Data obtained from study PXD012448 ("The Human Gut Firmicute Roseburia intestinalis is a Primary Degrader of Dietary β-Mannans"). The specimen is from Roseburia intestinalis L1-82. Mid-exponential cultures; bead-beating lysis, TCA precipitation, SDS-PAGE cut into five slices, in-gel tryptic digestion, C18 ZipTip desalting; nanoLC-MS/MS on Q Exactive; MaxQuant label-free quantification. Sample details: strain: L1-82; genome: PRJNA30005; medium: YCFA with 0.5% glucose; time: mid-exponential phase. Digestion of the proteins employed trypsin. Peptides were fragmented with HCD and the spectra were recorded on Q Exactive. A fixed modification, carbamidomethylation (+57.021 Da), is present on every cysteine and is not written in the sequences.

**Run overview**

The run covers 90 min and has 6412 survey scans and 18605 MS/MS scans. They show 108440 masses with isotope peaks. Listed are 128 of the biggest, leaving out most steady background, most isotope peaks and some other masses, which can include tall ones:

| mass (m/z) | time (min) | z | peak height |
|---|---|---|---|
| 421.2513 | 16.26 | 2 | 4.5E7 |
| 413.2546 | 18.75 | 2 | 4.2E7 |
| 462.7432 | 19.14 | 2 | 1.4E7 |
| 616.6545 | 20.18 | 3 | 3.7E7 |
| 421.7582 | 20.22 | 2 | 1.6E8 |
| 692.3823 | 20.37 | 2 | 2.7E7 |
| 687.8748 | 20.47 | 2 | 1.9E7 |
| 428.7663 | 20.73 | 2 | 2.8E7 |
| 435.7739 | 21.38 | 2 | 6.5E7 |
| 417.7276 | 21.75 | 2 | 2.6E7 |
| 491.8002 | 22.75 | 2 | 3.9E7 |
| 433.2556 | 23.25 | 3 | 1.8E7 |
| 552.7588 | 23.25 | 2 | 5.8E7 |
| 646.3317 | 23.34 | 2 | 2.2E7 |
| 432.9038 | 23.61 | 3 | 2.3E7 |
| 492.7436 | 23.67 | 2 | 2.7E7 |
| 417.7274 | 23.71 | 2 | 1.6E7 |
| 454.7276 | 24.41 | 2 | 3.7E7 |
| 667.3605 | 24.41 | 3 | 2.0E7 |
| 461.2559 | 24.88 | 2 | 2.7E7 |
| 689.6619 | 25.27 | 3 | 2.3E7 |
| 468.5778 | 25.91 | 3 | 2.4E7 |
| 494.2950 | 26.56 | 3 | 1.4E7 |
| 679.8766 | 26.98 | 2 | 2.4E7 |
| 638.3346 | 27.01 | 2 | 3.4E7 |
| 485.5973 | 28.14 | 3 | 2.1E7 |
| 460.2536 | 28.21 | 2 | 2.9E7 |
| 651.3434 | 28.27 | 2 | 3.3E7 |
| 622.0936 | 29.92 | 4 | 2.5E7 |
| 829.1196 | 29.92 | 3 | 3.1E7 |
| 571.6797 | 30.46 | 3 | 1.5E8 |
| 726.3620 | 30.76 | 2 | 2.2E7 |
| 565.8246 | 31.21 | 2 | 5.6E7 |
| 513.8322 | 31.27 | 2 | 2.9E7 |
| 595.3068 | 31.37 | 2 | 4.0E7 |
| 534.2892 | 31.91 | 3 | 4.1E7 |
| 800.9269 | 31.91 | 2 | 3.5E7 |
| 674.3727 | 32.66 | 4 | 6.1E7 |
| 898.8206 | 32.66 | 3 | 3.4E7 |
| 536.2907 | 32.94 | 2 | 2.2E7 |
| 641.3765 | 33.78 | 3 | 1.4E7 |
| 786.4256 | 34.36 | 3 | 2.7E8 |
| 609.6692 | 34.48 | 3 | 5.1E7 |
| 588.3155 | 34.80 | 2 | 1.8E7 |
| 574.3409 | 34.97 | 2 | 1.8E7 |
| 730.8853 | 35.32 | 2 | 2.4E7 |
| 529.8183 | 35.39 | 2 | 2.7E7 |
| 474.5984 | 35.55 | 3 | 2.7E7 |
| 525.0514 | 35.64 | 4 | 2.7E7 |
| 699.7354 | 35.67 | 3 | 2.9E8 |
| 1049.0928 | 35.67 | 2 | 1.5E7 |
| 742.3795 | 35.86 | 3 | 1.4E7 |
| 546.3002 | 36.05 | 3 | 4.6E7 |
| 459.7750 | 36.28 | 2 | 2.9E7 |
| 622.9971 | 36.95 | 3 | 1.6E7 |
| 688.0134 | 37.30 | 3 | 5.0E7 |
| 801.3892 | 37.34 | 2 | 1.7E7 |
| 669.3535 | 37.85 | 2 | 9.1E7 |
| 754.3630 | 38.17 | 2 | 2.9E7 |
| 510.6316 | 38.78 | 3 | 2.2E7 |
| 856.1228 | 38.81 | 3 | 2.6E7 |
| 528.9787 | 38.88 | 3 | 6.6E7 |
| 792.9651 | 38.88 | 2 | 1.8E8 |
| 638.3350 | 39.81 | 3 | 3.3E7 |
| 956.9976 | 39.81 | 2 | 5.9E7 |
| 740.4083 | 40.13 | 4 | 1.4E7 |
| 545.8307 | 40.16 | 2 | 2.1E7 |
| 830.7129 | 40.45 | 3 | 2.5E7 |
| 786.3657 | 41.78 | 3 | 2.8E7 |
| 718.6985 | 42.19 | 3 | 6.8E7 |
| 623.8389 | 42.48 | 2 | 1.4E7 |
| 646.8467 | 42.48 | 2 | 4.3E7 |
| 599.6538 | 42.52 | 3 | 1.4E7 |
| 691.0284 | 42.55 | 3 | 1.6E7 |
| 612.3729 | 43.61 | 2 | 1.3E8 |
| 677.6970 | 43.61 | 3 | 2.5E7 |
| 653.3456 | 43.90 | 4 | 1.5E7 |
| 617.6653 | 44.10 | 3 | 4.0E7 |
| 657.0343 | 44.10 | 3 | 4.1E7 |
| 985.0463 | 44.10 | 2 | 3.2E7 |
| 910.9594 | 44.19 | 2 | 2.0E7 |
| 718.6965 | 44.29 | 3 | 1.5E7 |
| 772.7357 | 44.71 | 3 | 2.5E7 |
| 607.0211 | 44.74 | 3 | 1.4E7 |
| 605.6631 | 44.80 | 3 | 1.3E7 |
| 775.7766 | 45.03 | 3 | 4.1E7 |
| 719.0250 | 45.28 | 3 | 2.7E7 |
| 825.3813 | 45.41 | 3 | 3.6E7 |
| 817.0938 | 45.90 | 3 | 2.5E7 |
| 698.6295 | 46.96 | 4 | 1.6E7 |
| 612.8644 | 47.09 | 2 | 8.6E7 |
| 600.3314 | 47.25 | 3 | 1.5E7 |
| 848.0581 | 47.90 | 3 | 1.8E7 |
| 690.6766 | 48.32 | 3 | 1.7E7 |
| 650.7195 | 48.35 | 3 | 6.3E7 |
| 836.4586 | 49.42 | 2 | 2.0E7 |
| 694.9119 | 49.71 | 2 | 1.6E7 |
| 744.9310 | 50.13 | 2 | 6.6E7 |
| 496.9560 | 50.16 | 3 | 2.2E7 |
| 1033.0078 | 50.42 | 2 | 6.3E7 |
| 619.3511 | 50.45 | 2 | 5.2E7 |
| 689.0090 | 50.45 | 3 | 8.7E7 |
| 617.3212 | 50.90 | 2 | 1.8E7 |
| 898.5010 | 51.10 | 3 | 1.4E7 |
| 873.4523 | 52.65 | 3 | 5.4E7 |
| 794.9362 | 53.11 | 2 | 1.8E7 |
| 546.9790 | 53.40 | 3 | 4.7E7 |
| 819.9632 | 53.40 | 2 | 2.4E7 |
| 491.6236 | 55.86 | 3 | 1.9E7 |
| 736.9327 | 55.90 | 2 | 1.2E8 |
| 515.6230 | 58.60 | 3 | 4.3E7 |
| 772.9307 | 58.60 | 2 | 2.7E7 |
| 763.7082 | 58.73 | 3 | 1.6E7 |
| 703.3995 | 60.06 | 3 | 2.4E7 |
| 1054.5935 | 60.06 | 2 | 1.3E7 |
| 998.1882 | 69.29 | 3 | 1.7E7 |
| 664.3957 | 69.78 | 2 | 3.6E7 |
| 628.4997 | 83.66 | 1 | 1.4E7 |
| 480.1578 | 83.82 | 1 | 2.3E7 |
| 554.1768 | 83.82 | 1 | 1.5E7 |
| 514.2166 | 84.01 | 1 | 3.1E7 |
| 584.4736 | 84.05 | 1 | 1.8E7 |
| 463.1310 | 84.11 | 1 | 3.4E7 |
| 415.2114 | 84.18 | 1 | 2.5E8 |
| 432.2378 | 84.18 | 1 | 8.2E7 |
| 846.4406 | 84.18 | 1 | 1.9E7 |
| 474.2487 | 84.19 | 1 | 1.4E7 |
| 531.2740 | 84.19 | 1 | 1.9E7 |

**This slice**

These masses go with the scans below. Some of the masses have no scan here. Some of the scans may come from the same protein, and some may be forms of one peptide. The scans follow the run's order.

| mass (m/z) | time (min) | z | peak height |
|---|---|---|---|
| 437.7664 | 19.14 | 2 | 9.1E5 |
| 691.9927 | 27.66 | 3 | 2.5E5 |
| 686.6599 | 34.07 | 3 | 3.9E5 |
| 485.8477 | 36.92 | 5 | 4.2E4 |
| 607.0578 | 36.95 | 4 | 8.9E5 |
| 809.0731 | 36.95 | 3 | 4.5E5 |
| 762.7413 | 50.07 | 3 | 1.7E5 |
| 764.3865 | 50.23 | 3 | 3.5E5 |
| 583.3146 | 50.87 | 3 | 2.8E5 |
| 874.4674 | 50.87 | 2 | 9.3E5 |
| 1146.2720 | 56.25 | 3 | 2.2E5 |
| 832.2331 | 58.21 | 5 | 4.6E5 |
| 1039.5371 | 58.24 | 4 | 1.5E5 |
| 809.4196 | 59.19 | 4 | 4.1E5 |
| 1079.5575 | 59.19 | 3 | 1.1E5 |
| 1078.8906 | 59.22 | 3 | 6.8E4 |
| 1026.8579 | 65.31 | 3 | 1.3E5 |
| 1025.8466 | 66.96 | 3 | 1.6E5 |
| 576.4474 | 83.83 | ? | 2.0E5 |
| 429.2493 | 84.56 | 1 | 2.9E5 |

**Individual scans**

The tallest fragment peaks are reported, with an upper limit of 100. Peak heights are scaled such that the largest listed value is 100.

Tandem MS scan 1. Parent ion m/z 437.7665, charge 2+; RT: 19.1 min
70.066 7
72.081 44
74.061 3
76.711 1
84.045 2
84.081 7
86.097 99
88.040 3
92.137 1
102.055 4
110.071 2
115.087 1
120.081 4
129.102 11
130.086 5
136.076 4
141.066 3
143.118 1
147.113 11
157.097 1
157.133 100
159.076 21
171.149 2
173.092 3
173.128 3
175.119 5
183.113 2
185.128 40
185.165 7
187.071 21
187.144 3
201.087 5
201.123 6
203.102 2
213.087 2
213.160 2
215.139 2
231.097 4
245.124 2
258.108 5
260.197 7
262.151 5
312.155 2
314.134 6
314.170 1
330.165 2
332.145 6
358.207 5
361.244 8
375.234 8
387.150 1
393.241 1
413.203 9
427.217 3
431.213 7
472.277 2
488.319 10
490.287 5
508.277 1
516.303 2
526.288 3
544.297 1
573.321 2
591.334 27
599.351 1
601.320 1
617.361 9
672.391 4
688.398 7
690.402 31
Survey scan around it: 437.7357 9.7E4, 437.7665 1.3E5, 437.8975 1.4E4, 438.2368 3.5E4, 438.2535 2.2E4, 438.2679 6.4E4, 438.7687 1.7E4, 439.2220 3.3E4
Best candidate: ALVTETIK (secure)
Matched peaks:
imm V: 72.08
imm T: 74.06
imm E-H2O: 84.05
imm K-NH3: 84.08
imm L/I: 86.10
imm E: 102.06
y1-H2O: 129.10
y1-NH3: 130.09
y1: 147.11
a2: 157.13
VT-CO internal: 173.13
VT-H2O internal: 183.11
b2: 185.13
LV-CO internal: 185.17
TI-CO internal: 187.14
VT internal: 201.12
TE-CO internal: 203.10
TE-H2O internal: 213.09
LV internal: 213.16
TI internal: 215.14
TE internal: 231.10
y2: 260.20
VTE-H2O internal: 312.16
TET-H2O internal: 314.13
VTE internal: 330.17
TET internal: 332.15
y3: 361.24
y7-H2O++: 393.24
VTET internal: 431.21
y4-H2O: 472.28
y4: 490.29
y5-H2O: 573.32
y5: 591.33
y6-H2O: 672.39
y6: 690.40

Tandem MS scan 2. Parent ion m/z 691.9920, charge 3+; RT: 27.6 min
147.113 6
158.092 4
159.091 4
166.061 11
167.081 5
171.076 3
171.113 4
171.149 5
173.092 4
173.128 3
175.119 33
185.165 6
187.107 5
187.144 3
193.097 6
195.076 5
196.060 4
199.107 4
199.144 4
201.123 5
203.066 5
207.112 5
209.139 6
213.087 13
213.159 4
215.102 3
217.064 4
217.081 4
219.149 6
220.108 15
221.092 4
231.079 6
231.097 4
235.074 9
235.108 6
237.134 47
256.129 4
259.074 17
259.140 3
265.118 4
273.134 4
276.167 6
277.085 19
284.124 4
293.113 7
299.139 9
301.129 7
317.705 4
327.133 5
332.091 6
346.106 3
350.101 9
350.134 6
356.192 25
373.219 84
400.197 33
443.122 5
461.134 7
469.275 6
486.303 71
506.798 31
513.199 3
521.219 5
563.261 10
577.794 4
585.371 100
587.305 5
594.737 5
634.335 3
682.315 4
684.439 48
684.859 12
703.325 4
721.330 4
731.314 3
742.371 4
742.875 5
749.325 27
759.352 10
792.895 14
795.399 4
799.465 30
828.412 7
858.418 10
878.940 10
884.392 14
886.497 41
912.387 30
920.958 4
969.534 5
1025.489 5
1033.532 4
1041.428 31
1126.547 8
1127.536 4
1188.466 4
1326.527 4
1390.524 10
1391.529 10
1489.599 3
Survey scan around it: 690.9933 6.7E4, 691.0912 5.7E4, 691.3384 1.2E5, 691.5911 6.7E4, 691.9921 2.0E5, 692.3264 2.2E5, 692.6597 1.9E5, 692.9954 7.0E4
Best candidate: VHYYEGYEM[Oxidation]SDVVLPTR (secure)
Matched peaks:
y1-NH3: 158.09
PT-CO internal: 171.11
VV-CO internal: 171.15
y1: 175.12
VL-CO internal: 185.17
DV-CO internal: 187.11
GY-CO internal: 193.10
PT internal: 199.11
VV internal: 199.14
SD internal: 203.07
a2: 209.14
VL internal: 213.16
DV internal: 215.10
M[Oxidation]S-H2O internal: 217.06
GY internal: 221.09
M[Oxidation]S internal: 235.07
b2: 237.13
EM[Oxidation]-H2O internal: 259.07
y2-NH3: 259.14
YE-CO internal: 265.12
HY-CO internal: 273.13
y2: 276.17
EM[Oxidation] internal: 277.09
YE internal: 293.11
YY-CO internal: 299.14
HY internal: 301.13
YY internal: 327.13
M[Oxidation]SD-H2O internal: 332.09
M[Oxidation]SD internal: 350.10
YEG internal: 350.13
y3-NH3: 356.19
y3: 373.22
b3: 400.20
y4-NH3: 469.28
y4: 486.30
YYEG internal: 513.20
b8++: 521.22
b4: 563.26
y5: 585.37
b9++: 594.74
y6: 684.44
a6: 721.33
b6-H2O: 731.31
b6: 749.33
y7: 799.47
a7: 884.39
y8: 886.50
b7: 912.39
y9-CH4SO: 969.53
y9: 1033.53
b8: 1041.43
b9: 1188.47
b11-CH4SO: 1326.53
b11: 1390.52
b11 isotope: 1391.53
b12: 1489.60

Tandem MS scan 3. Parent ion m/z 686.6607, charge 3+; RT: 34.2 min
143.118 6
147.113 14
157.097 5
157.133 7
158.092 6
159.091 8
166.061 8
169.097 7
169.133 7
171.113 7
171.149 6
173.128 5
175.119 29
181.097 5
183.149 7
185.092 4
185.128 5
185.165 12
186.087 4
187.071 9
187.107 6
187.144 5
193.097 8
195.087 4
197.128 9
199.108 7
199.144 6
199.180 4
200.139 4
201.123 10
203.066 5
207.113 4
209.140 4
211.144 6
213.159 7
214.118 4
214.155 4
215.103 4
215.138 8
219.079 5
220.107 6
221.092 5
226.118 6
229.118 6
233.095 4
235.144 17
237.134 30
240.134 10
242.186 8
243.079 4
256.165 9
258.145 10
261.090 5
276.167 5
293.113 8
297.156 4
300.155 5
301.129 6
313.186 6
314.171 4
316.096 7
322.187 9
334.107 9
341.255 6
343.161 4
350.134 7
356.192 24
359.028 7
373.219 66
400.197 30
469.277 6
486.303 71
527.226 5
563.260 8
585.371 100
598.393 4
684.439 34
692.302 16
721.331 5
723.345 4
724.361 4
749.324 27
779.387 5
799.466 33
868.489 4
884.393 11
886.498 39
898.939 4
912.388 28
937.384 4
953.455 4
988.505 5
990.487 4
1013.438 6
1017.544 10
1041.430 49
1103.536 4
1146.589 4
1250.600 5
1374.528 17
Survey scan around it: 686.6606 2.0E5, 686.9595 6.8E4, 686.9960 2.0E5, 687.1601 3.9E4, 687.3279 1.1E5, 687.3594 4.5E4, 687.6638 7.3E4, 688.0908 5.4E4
Relative to scan 2, this peptide measures about 15.99 Da lighter. Recurring here: that scan's y1, y2, y3, y4, y5, y6, y7 and y8. Moved by the same mass: that scan's b11 to 1374.53, y9 to 1017.54.
Best candidate: VHYYEGYEMSDVVLPTR (secure)
Matched peaks:
y1-NH3: 158.09
PT-CO internal: 171.11
VV-CO internal: 171.15
y1: 175.12
PT-H2O internal: 181.10
LP-CO internal: 183.15
VL-CO internal: 185.17
EG internal: 187.07
DV-CO internal: 187.11
GY-CO internal: 193.10
PT internal: 199.11
VV internal: 199.14
SD internal: 203.07
a2: 209.14
LP internal: 211.14
VL internal: 213.16
DV internal: 215.10
MS internal: 219.08
GY internal: 221.09
EM-CO internal: 233.10
y4-NH3++: 235.14
b2: 237.13
EM-H2O internal: 243.08
EM internal: 261.09
y2: 276.17
YE internal: 293.11
HY internal: 301.13
DVV internal: 314.17
MSD-H2O internal: 316.10
MSD internal: 334.11
YEG internal: 350.13
y3-NH3: 356.19
y3: 373.22
b3: 400.20
y4-NH3: 469.28
y4: 486.30
b4: 563.26
y5: 585.37
y6: 684.44
b5: 692.30
a6: 721.33
b6: 749.32
y7: 799.47
y8-H2O: 868.49
a7: 884.39
y8: 886.50
b7: 912.39
a8: 1013.44
y9: 1017.54
b8: 1041.43
y10: 1146.59
b11: 1374.53

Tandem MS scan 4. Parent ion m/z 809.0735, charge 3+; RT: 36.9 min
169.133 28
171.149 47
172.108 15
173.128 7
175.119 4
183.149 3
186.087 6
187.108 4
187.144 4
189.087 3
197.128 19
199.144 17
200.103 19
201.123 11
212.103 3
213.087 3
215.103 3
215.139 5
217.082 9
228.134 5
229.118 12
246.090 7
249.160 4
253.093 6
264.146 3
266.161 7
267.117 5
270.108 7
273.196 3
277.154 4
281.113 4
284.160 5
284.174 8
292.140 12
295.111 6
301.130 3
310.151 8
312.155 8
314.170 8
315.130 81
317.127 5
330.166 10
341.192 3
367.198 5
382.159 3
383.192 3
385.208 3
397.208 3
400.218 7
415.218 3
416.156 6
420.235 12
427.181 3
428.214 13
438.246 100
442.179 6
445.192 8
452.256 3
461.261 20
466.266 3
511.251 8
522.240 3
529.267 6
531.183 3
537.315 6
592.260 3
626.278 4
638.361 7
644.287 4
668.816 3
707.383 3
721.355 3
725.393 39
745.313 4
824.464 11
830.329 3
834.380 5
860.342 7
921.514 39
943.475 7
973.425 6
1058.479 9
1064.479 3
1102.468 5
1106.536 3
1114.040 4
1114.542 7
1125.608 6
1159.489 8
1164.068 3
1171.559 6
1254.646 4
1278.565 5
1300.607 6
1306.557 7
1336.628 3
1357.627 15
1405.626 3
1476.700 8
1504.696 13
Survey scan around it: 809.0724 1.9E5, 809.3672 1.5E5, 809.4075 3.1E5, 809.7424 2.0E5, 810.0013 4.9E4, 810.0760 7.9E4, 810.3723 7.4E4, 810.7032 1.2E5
Best candidate: VVDTLDYHDIEGFPVSTVPGHK (secure)
Matched peaks:
PV-CO internal: 169.13
a2: 171.15
TV-CO internal: 173.13
VS internal: 187.11
TL-CO internal: 187.14
ST internal: 189.09
PV internal: 197.13
b2: 199.14
TV internal: 201.12
VD internal: 215.10
TL internal: 215.14
DT internal: 217.08
LD internal: 229.12
HD internal: 253.09
y2-H2O: 266.16
PVS internal: 284.16
y2: 284.17
PGH internal: 292.14
YH internal: 301.13
DTL-H2O internal: 312.16
b3: 314.17
DTL internal: 330.17
y3: 341.19
PVST internal: 385.21
b4-H2O: 397.21
b4: 415.22
DYH internal: 416.16
y4-H2O: 420.24
y4: 438.25
DTLD internal: 445.19
y9-H2O++: 452.26
y9++: 461.26
DYHD internal: 531.18
y5: 537.32
y6: 638.36
y7-H2O: 707.38
y7: 725.39
y8: 824.46
y9: 921.51
b9: 1058.48
y20++: 1114.04
y20++ isotope: 1114.54
y11: 1125.61
b10: 1171.56
y12: 1254.65
b11: 1300.61
b12: 1357.63
a13: 1476.70
b13: 1504.70

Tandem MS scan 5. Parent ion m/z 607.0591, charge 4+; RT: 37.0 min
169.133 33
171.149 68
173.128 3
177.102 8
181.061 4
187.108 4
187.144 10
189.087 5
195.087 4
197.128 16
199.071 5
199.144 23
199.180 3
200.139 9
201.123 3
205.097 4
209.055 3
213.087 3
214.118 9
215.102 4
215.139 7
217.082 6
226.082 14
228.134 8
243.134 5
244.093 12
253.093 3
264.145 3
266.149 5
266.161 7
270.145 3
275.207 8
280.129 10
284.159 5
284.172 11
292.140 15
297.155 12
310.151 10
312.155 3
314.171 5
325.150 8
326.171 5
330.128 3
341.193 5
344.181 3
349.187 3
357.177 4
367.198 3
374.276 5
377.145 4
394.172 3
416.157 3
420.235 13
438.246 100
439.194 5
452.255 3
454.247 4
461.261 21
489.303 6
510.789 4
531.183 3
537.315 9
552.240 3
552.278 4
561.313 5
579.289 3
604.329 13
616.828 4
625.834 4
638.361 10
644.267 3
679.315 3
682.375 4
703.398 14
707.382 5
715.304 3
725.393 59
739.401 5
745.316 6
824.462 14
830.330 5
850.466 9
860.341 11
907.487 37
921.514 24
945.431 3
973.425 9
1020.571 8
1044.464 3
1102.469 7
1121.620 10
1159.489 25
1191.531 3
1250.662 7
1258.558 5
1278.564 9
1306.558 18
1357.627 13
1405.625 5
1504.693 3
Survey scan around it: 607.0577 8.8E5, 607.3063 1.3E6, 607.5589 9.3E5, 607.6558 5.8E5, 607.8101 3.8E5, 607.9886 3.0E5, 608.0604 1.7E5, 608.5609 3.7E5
Same neutral mass as scan 4, at another charge and at about the same time. The peaks in common include scan 4's y3, y4, y5, y6, y7, y8, y9 and y9++.
Best candidate: VVDTLDYHDIEGFPVSTVPGHK (secure)
Matched peaks:
a2: 171.15
b2: 199.14
PVS-H2O internal: 266.15
y2-H2O: 266.16
PVS internal: 284.16
y2: 284.17
PGH internal: 292.14
b3: 314.17
y3: 341.19
DYH internal: 416.16
y4-H2O: 420.24
y4: 438.25
y9-H2O++: 452.26
y9++: 461.26
DYHD internal: 531.18
y5: 537.32
y6: 638.36
b12++: 679.32
y7-H2O: 707.38
y7: 725.39
y8: 824.46
y9: 921.51
b12: 1357.63
b13: 1504.69

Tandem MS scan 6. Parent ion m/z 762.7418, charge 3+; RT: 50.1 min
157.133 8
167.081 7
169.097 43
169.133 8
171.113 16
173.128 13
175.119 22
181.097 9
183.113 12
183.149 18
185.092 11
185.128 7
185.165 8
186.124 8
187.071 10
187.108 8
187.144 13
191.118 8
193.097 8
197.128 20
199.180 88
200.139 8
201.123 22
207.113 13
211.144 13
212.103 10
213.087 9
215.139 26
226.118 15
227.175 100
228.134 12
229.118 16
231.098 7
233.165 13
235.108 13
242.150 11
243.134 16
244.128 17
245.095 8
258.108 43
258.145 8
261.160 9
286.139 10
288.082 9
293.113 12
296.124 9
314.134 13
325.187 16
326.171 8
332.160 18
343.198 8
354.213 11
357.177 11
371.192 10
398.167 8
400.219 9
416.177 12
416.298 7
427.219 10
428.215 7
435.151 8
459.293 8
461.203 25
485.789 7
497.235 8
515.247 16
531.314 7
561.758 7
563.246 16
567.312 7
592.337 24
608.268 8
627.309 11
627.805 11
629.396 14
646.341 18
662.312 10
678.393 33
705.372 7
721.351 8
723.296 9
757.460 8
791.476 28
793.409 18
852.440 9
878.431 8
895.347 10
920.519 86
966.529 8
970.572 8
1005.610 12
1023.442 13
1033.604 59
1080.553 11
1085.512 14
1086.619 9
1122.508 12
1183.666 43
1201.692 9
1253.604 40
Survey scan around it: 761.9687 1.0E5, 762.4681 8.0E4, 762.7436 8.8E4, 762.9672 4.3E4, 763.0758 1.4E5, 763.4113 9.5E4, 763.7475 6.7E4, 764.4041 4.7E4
Best candidate: none found

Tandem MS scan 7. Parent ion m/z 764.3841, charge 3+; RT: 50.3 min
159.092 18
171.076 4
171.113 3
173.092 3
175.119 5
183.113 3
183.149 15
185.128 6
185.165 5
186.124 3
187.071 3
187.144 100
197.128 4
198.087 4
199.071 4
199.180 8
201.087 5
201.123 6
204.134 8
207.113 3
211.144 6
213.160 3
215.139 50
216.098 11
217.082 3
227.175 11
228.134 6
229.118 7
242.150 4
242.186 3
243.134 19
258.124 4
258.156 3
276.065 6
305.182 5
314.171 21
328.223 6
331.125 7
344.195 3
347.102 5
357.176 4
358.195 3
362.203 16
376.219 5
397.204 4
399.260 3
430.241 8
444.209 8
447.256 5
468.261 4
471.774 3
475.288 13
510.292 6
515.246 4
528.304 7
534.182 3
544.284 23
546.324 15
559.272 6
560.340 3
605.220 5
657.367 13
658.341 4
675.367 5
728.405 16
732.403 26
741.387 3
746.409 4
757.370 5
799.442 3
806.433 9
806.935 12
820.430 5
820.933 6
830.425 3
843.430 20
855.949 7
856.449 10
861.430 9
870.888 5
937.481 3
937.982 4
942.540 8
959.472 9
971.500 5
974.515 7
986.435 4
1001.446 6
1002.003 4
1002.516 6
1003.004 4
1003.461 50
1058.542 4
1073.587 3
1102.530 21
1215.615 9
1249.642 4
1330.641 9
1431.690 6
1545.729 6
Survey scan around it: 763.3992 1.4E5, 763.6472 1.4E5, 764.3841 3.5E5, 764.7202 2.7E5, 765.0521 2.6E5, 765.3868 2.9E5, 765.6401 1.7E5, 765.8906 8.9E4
Best candidate: no peptide assigned

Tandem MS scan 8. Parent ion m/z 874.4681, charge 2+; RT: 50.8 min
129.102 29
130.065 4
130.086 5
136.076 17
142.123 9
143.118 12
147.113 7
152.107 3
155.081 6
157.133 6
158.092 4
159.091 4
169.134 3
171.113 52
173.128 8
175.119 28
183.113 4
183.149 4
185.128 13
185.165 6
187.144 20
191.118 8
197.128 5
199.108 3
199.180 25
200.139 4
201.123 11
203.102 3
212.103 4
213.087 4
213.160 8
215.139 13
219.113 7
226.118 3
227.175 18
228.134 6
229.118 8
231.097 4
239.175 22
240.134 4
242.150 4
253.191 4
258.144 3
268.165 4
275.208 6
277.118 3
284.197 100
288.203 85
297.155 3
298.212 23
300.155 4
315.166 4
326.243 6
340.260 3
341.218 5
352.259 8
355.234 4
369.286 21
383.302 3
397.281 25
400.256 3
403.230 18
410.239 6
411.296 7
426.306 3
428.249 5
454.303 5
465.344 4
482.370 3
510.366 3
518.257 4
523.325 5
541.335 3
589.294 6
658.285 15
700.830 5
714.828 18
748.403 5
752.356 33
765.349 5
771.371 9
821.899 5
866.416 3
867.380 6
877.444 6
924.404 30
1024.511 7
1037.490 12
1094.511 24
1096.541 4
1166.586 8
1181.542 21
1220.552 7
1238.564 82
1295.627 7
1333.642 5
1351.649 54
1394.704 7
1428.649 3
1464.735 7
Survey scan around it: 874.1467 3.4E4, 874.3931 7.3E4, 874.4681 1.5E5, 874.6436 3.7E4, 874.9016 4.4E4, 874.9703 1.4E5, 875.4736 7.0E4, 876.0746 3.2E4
Best candidate: VALILGSGLGDYADDIR (secure)
Matched peaks:
imm Y: 136.08
a2: 143.12
AL-CO internal: 157.13
y1-NH3: 158.09
b2: 171.11
y1: 175.12
AL internal: 185.13
LI-CO internal: 199.18
DI-CO internal: 201.12
LI internal: 227.18
GLG internal: 228.13
DI internal: 229.12
LGS-H2O internal: 240.13
LGS internal: 258.14
b3: 284.20
y2: 288.20
ALI internal: 298.21
LGSG internal: 315.17
LIL internal: 340.26
a4: 369.29
b4: 397.28
y3: 403.23
ALIL internal: 411.30
a5: 482.37
b5: 510.37
y4: 518.26
y5: 589.29
y6: 752.36
y7: 867.38
y8: 924.40
y9: 1037.49
y10: 1094.51
y11: 1181.54
y12-H2O: 1220.55
y12: 1238.56
y13-H2O: 1333.64
y13: 1351.65
y14: 1464.74

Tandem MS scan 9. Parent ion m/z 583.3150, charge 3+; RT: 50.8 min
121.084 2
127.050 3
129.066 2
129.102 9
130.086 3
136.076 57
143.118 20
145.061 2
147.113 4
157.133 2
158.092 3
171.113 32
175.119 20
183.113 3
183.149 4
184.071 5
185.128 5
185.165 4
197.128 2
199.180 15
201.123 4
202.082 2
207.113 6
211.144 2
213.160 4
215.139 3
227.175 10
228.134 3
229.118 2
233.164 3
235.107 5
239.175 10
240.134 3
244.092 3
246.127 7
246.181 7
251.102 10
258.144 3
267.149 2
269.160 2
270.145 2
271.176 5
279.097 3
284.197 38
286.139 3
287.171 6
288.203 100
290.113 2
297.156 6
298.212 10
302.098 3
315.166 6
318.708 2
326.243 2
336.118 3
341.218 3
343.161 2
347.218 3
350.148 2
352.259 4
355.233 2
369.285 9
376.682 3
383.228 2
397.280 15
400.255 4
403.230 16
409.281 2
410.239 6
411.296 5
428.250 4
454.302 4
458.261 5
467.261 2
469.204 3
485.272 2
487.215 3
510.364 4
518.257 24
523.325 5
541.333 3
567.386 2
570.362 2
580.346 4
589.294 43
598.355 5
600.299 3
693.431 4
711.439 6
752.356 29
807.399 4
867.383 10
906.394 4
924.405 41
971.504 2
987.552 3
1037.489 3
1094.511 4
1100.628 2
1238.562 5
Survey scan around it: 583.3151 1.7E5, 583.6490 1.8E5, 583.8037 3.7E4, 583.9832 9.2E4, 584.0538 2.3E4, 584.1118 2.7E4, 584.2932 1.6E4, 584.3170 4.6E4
Same neutral mass as scan 8, in a different charge state and at about the same time. Shared peaks include scan 8's y4, y5, y6, y7, y8, y9, y10 and y12.
Best candidate: VALILGSGLGDYADDIR (secure)
Matched peaks:
GS-H2O internal: 127.05
imm Y: 136.08
a2: 143.12
GS internal: 145.06
AL-CO internal: 157.13
y1-NH3: 158.09
b2: 171.11
y1: 175.12
GSG-H2O internal: 184.07
AL internal: 185.13
LI-CO internal: 199.18
DI-CO internal: 201.12
GSG internal: 202.08
YA-CO internal: 207.11
LI internal: 227.18
GLG internal: 228.13
DI internal: 229.12
YA internal: 235.11
LGS-H2O internal: 240.13
DY-CO internal: 251.10
LGS internal: 258.14
y2-NH3: 271.18
DY internal: 279.10
b3: 284.20
LGD internal: 286.14
y2: 288.20
ALI internal: 298.21
ADD internal: 302.10
LGSG internal: 315.17
GDY internal: 336.12
GLGD internal: 343.16
a4: 369.29
y6++: 376.68
b4: 397.28
y3: 403.23
ALIL internal: 411.30
b5: 510.36
y4: 518.26
b6: 567.39
y5: 589.29
b8-H2O: 693.43
b8: 711.44
y6: 752.36
y7: 867.38
y8-H2O: 906.39
y8: 924.41
y9: 1037.49
y10: 1094.51
y12: 1238.56

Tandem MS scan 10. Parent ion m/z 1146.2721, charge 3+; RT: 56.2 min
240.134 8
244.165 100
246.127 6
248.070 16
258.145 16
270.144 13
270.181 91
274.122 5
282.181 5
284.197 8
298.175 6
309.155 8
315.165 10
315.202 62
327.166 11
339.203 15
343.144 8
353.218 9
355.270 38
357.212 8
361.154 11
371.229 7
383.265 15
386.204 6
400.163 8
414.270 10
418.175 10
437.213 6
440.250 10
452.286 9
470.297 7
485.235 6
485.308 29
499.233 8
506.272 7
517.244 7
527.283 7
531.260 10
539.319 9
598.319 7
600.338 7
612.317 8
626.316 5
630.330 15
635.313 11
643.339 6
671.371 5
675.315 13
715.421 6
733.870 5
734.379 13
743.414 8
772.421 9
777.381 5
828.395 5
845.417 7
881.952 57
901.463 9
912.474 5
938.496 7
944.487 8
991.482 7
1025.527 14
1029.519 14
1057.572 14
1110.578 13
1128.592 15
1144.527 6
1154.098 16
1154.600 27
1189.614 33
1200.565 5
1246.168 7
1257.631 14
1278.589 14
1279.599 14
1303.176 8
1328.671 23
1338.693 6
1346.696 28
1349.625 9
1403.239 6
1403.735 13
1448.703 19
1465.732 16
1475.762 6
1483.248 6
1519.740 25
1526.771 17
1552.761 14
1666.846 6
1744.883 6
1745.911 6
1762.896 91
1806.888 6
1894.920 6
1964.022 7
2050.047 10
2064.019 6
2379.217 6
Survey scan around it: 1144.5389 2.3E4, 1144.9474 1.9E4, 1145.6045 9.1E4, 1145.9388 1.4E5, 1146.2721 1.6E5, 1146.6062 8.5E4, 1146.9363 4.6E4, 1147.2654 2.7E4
Best candidate: VLGISCISNLASGISSIPLSHAEVQETADAVAPK as its M+2 isotope (secure)
Matched peaks:
GIS-H2O internal: 240.13
y2: 244.17
CI-CO internal: 246.13
SC internal: 248.07
GIS internal: 258.15
b3: 270.18
CI internal: 274.12
LGI internal: 284.20
y3-NH3: 298.18
ISN internal: 315.17
y3: 315.20
AVAP internal: 339.20
ISC-H2O internal: 343.14
a4: 355.27
ISC internal: 361.15
LGIS internal: 371.23
b4: 383.27
SNLA internal: 386.20
y4: 414.27
GISC internal: 418.18
HAEV internal: 437.21
b5-H2O: 452.29
b5: 470.30
y5: 485.31
PLSHA internal: 506.27
y6: 600.34
b6-H2O: 612.32
b6: 630.33
PLSHAE internal: 635.31
y7: 671.37
a7: 715.42
b7: 743.41
y8: 772.42
y17++: 881.95
y9: 901.46
y18++: 938.50
b9: 944.49
y20++: 1025.53
y10: 1029.52
b10: 1057.57
y22++: 1110.58
b23++: 1154.10
b23++ isotope: 1154.60
y24++: 1189.61
y25++: 1246.17
y12: 1257.63
y26++: 1303.18
y13: 1328.67
y27++: 1346.70
y28++: 1403.24
y28++ isotope: 1403.74
y14-NH3: 1448.70
y14: 1465.73
y29++: 1483.25
y30++: 1526.77
y15: 1552.76
y17-H2O: 1744.88
y17: 1762.90
y20: 2050.05

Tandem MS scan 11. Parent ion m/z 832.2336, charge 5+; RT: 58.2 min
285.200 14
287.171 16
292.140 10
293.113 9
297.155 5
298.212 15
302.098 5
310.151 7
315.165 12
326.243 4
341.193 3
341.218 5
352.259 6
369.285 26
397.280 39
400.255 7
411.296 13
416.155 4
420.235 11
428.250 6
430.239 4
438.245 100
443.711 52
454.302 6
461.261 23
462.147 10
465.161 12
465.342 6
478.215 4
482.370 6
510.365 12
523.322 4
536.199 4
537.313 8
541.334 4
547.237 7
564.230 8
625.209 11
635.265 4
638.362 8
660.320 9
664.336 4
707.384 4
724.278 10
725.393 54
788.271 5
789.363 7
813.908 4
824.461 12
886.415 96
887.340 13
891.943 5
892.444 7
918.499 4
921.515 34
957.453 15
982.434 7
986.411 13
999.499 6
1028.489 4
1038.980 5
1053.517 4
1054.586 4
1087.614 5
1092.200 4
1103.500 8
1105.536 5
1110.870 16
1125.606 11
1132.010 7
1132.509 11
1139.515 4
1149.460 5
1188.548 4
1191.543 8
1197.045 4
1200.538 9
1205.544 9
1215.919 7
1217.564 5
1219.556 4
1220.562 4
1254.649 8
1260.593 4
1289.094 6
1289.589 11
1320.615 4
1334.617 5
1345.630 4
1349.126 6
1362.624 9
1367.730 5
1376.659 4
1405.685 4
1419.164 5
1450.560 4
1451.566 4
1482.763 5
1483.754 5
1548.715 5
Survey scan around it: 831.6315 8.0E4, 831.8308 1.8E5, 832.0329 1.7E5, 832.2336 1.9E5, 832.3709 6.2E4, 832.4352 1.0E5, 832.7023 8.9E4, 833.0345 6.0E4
Best candidate: VALILGSGLGDYADDIRVVDTLDYHDIEGFPVSTVPGHK as its M+3 isotope (probable)
Matched peaks:
PGH internal: 292.14
ALI internal: 298.21
ADD internal: 302.10
LGSG internal: 315.17
y3: 341.19
a4: 369.29
b4: 397.28
ALIL internal: 411.30
DYH internal: 416.16
y4-H2O: 420.24
y4: 438.25
y9++: 461.26
DYAD internal: 465.16
a5: 482.37
b5: 510.37
y5: 537.31
y6: 638.36
y7-H2O: 707.38
y7: 725.39
y8: 824.46
y16++: 891.94
y16++ isotope: 892.44
y9: 921.52
y28+++: 1053.52
y11: 1125.61
y12: 1254.65
y13: 1367.73
y14: 1482.76
y14 isotope: 1483.75

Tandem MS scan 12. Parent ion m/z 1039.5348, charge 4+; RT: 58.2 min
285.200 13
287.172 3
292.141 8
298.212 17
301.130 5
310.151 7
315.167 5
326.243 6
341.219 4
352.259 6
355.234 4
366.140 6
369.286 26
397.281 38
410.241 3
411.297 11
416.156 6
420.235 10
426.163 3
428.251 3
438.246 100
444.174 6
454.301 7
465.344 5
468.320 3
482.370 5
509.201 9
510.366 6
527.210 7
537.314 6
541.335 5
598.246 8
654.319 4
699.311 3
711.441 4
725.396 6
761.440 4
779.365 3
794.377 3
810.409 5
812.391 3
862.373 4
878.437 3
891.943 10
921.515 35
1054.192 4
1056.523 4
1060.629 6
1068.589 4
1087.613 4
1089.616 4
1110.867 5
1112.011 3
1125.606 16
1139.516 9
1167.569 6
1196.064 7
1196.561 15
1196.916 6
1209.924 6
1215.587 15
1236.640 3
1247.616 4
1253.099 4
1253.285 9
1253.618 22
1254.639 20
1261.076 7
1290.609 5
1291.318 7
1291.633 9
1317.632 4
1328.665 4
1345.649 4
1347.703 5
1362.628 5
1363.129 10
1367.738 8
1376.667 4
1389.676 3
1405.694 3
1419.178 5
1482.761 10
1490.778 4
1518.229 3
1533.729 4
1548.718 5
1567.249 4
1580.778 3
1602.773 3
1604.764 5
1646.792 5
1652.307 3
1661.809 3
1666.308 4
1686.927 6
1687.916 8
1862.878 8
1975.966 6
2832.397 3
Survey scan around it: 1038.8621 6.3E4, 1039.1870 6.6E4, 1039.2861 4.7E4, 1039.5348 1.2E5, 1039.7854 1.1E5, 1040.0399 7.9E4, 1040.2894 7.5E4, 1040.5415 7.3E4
Best candidate: VALILGSGLGDYADDIRVVDTLDYHDIEGFPVSTVPGHK as its M+1 isotope (favoured); VALILGSGLGDYADDIR[Deamidated]VVDTLDYHDIEGFPVSTVPGHK (outside chance)
Matched peaks under the best match:
PGH internal: 292.14
ALI internal: 298.21
YH internal: 301.13
LGSG internal: 315.17
a4: 369.29
b4: 397.28
ALIL internal: 411.30
DYH internal: 416.16
y4-H2O: 420.24
y4: 438.25
a5: 482.37
b5: 510.37
y5: 537.31
b8: 711.44
y7: 725.40
y15++: 810.41
y16++: 891.94
y9: 921.52
y19++: 1056.52
y10: 1068.59
y30+++: 1110.87
y11: 1125.61
y32+++: 1167.57
y34+++: 1215.59
y12-H2O: 1236.64
y35+++: 1253.29
y35+++ isotope: 1253.62
y12: 1254.64
y37+++: 1328.67
y24++: 1347.70
y13: 1367.74
y14: 1482.76

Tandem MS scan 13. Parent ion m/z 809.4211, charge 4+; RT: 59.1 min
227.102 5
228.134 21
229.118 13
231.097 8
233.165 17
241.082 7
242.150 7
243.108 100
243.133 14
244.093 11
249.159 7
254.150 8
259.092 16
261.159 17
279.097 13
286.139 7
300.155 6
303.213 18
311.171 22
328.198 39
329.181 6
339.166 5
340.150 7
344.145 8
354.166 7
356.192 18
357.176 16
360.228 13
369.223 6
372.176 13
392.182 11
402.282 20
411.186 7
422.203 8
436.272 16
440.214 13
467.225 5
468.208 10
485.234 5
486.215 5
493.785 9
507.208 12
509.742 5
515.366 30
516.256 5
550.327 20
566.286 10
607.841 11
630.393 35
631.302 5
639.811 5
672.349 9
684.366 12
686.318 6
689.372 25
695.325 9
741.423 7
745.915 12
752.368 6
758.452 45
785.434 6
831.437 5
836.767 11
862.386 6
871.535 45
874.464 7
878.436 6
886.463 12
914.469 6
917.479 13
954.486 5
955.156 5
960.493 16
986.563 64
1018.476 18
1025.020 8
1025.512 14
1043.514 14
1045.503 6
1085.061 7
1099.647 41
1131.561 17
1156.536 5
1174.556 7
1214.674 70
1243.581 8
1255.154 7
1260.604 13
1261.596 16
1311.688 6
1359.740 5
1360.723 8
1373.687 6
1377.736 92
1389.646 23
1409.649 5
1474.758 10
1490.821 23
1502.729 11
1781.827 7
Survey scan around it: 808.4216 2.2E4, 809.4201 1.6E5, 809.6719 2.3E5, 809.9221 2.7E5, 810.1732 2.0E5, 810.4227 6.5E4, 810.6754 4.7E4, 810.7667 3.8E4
Best candidate: GANIEELGVRFPDMSQIYDLDLQDIVKR (secure)
Matched peaks:
NI internal: 228.13
DL internal: 229.12
EE-CO internal: 231.10
EE-H2O internal: 241.08
QI internal: 242.15
b3: 243.11
IE internal: 243.13
QD internal: 244.09
EE internal: 259.09
YD internal: 279.10
ELG internal: 300.16
y2: 303.21
SQI-H2O internal: 311.17
a4: 328.20
SQI internal: 329.18
b4-NH3: 339.17
DLD internal: 344.15
IEE-H2O internal: 354.17
b4: 356.19
NIE internal: 357.18
IEE internal: 372.18
IYD internal: 392.18
y3: 402.28
y7++: 436.27
b5-H2O: 467.23
b5-NH3: 468.21
b5: 485.23
y8++: 493.79
YDLD internal: 507.21
y4: 515.37
RFPD internal: 516.26
y9++: 550.33
y10++: 607.84
y5: 630.39
y11++: 689.37
y6-NH3: 741.42
y12++: 745.92
y6: 758.45
y21+++: 836.77
y7: 871.54
y22+++: 874.46
y23+++: 917.48
y24+++: 960.49
y8: 986.56
y17++: 1025.02
y17++ isotope: 1025.51
y9: 1099.65
y10: 1214.67
y11: 1377.74
y12: 1490.82

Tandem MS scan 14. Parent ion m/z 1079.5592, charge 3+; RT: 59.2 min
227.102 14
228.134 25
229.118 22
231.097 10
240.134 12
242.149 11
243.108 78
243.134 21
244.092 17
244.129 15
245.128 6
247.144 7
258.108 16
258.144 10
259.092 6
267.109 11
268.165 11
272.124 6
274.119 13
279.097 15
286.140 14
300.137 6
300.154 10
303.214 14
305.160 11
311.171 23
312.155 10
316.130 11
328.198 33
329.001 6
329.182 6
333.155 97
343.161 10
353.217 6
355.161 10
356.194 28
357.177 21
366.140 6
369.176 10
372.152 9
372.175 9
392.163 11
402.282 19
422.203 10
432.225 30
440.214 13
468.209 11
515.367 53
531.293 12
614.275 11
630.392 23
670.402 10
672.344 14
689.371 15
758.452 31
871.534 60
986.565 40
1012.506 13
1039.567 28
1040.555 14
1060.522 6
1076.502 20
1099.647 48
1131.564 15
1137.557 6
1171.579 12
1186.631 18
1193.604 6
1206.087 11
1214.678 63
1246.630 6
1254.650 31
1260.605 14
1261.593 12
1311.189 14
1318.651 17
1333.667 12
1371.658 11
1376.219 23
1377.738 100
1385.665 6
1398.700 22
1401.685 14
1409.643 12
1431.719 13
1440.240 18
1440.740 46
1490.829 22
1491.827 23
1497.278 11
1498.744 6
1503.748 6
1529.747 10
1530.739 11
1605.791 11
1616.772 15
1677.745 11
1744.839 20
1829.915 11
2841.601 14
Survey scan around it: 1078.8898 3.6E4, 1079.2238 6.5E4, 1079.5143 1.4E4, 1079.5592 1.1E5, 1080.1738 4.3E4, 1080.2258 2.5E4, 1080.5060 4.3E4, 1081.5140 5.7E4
Best candidate: GANIEELGVRFPDMSQIYDLDLQDIVKR as its M+2 isotope (secure)
Matched peaks:
NI internal: 228.13
DL internal: 229.12
EE-CO internal: 231.10
QI internal: 242.15
b3: 243.11
IE internal: 243.13
QD internal: 244.09
FP internal: 245.13
EE internal: 259.09
YD internal: 279.10
ELG internal: 300.15
y2: 303.21
SQI-H2O internal: 311.17
a4: 328.20
SQI internal: 329.18
b4: 356.19
NIE internal: 357.18
IEE internal: 372.18
y3: 402.28
b5-NH3: 468.21
y4: 515.37
b6: 614.28
y5: 630.39
y11++: 689.37
y6: 758.45
y7: 871.53
y8: 986.57
y9: 1099.65
b11: 1186.63
y10: 1214.68
y21++: 1254.65
y22++: 1311.19
y11: 1377.74
b13: 1398.70
y24-NH3++: 1431.72
y24++: 1440.24
y24++ isotope: 1440.74
y12: 1490.83
y12 isotope: 1491.83
b14: 1529.75
b14 isotope: 1530.74
b15: 1616.77
b16: 1744.84

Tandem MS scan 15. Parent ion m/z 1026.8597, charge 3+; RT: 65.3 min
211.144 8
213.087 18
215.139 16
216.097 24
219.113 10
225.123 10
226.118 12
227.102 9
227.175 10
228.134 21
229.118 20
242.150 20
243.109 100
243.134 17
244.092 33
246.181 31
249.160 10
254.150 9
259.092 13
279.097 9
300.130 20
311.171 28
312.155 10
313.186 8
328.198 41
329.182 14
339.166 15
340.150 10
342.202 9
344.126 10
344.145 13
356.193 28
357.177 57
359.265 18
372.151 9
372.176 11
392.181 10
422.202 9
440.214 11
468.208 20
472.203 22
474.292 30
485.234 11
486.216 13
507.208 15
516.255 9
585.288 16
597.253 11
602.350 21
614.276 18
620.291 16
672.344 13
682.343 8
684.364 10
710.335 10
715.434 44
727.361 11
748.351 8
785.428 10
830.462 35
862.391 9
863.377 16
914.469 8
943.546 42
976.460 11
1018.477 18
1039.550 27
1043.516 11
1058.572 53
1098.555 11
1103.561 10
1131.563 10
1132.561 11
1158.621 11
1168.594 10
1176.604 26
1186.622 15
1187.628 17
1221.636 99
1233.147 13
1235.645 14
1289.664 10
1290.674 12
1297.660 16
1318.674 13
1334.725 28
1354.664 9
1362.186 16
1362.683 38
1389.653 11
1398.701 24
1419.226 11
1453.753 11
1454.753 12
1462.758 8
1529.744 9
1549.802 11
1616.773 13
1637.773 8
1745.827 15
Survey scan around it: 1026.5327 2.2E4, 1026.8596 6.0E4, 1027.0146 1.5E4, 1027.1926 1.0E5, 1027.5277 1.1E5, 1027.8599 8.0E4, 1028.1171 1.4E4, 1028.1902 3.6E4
Against scan 13, this peptide measures about 156.10 Da lighter. The peaks in common include that scan's b3, b4 and b5. Shifted by that mass: scan 13's y3 to 246.18 (y2 here), y4 to 359.27 (y3 here), y5 to 474.29 (y4 here), y6 to 602.35 (y5 here), y7 to 715.43 (y6 here).
Best candidate: GANIEELGVRFPDMSQIYDLDLQDIVK (secure)
Matched peaks:
PD internal: 213.09
IE-CO internal: 215.14
SQ internal: 216.10
IE-H2O internal: 225.12
NI internal: 228.13
DL internal: 229.12
QI internal: 242.15
b3: 243.11
IE internal: 243.13
QD internal: 244.09
y2: 246.18
EE internal: 259.09
YD internal: 279.10
SQI-H2O internal: 311.17
a4: 328.20
SQI internal: 329.18
b4-NH3: 339.17
LDL internal: 342.20
PDM internal: 344.13
DLD internal: 344.15
b4: 356.19
NIE internal: 357.18
y3: 359.27
IEE internal: 372.18
IYD internal: 392.18
b5-NH3: 468.21
DLQD internal: 472.20
y4: 474.29
b5: 485.23
NIEE internal: 486.22
YDLD internal: 507.21
RFPD internal: 516.26
b6-NH3: 597.25
y5: 602.35
b6: 614.28
b7-NH3: 710.34
y6: 715.43
b7: 727.36
y7: 830.46
y8: 943.55
b10: 1039.55
y9: 1058.57
y18++: 1098.56
a11: 1158.62
y20++: 1176.60
b11: 1186.62
b11 isotope: 1187.63
y10: 1221.64
y21++: 1233.15
y22++: 1297.66
y11: 1334.73
y23++: 1362.19
y23++ isotope: 1362.68
b13: 1398.70
b14: 1529.74
y13: 1549.80
b15: 1616.77

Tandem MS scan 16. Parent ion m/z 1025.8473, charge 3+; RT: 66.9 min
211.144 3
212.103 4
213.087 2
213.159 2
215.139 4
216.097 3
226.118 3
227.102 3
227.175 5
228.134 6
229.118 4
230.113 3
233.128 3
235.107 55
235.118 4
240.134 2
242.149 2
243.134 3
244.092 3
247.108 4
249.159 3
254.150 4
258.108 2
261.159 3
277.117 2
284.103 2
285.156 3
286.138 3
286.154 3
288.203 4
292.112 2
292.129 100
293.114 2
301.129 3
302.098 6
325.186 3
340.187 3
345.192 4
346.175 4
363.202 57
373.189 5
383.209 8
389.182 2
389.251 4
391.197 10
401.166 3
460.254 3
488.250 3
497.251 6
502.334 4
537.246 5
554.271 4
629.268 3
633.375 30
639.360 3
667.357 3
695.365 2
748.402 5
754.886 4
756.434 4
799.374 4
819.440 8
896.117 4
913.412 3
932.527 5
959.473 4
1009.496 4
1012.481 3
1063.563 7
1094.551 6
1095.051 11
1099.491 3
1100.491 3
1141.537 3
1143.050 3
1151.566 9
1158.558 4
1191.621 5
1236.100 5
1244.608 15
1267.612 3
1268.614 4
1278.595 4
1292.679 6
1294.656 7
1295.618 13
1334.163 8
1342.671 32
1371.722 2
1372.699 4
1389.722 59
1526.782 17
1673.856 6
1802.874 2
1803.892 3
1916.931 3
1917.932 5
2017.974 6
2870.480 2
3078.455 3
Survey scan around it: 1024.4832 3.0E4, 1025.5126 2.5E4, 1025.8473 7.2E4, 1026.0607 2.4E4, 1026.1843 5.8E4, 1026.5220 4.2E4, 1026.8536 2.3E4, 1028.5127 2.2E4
Best candidate: none found

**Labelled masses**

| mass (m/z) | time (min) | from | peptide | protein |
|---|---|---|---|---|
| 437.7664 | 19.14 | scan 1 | ALVTETIK | Purine nucleoside phosphorylase (C7G838) |
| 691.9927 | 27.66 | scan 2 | VHYYEGYEM[Oxidation]SDVVLPTR | Purine nucleoside phosphorylase (C7G838) |
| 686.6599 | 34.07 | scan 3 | VHYYEGYEMSDVVLPTR | Purine nucleoside phosphorylase (C7G838) |
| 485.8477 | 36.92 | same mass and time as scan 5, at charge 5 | VVDTLDYHDIEGFPVSTVPGHK | Purine nucleoside phosphorylase (C7G838) |
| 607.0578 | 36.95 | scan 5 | VVDTLDYHDIEGFPVSTVPGHK | Purine nucleoside phosphorylase (C7G838) |
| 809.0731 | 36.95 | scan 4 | VVDTLDYHDIEGFPVSTVPGHK | Purine nucleoside phosphorylase (C7G838) |
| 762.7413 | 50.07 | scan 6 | unlabelled | - |
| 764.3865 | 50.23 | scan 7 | unlabelled | - |
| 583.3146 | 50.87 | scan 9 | VALILGSGLGDYADDIR | Purine nucleoside phosphorylase (C7G838) |
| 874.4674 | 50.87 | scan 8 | VALILGSGLGDYADDIR | Purine nucleoside phosphorylase (C7G838) |
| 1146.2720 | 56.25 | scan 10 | VLGISCISNLASGISSIPLSHAEVQETADAVAPK as its M+2 isotope | Purine nucleoside phosphorylase (C7G838) |
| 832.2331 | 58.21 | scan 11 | VALILGSGLGDYADDIRVVDTLDYHDIEGFPVSTVPGHK as its M+3 isotope | Purine nucleoside phosphorylase (C7G838) |
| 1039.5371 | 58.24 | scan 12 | VALILGSGLGDYADDIRVVDTLDYHDIEGFPVSTVPGHK as its M+1 isotope (uncertain) | Purine nucleoside phosphorylase (C7G838) |
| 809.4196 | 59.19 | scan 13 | GANIEELGVRFPDMSQIYDLDLQDIVKR | Purine nucleoside phosphorylase (C7G838) |
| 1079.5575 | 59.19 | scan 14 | GANIEELGVRFPDMSQIYDLDLQDIVKR as its M+2 isotope | Purine nucleoside phosphorylase (C7G838) |
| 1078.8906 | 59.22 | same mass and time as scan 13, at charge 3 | GANIEELGVRFPDMSQIYDLDLQDIVKR | Purine nucleoside phosphorylase (C7G838) |
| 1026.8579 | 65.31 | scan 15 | GANIEELGVRFPDMSQIYDLDLQDIVK | Purine nucleoside phosphorylase (C7G838) |
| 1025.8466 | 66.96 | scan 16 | unlabelled | - |
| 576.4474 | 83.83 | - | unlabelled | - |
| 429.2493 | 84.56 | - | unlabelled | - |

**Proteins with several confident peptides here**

- Scans 1, 2, 3, 4, 5, 8, 9, 10, 11, 12, 13, 14 and 15: 8 peptides of Purine nucleoside phosphorylase (ROSINTL182_06062, C7G838). These scans cover residues 27-65, 85-101, 146-173, 230-263 and 266-273 of its 280 residues.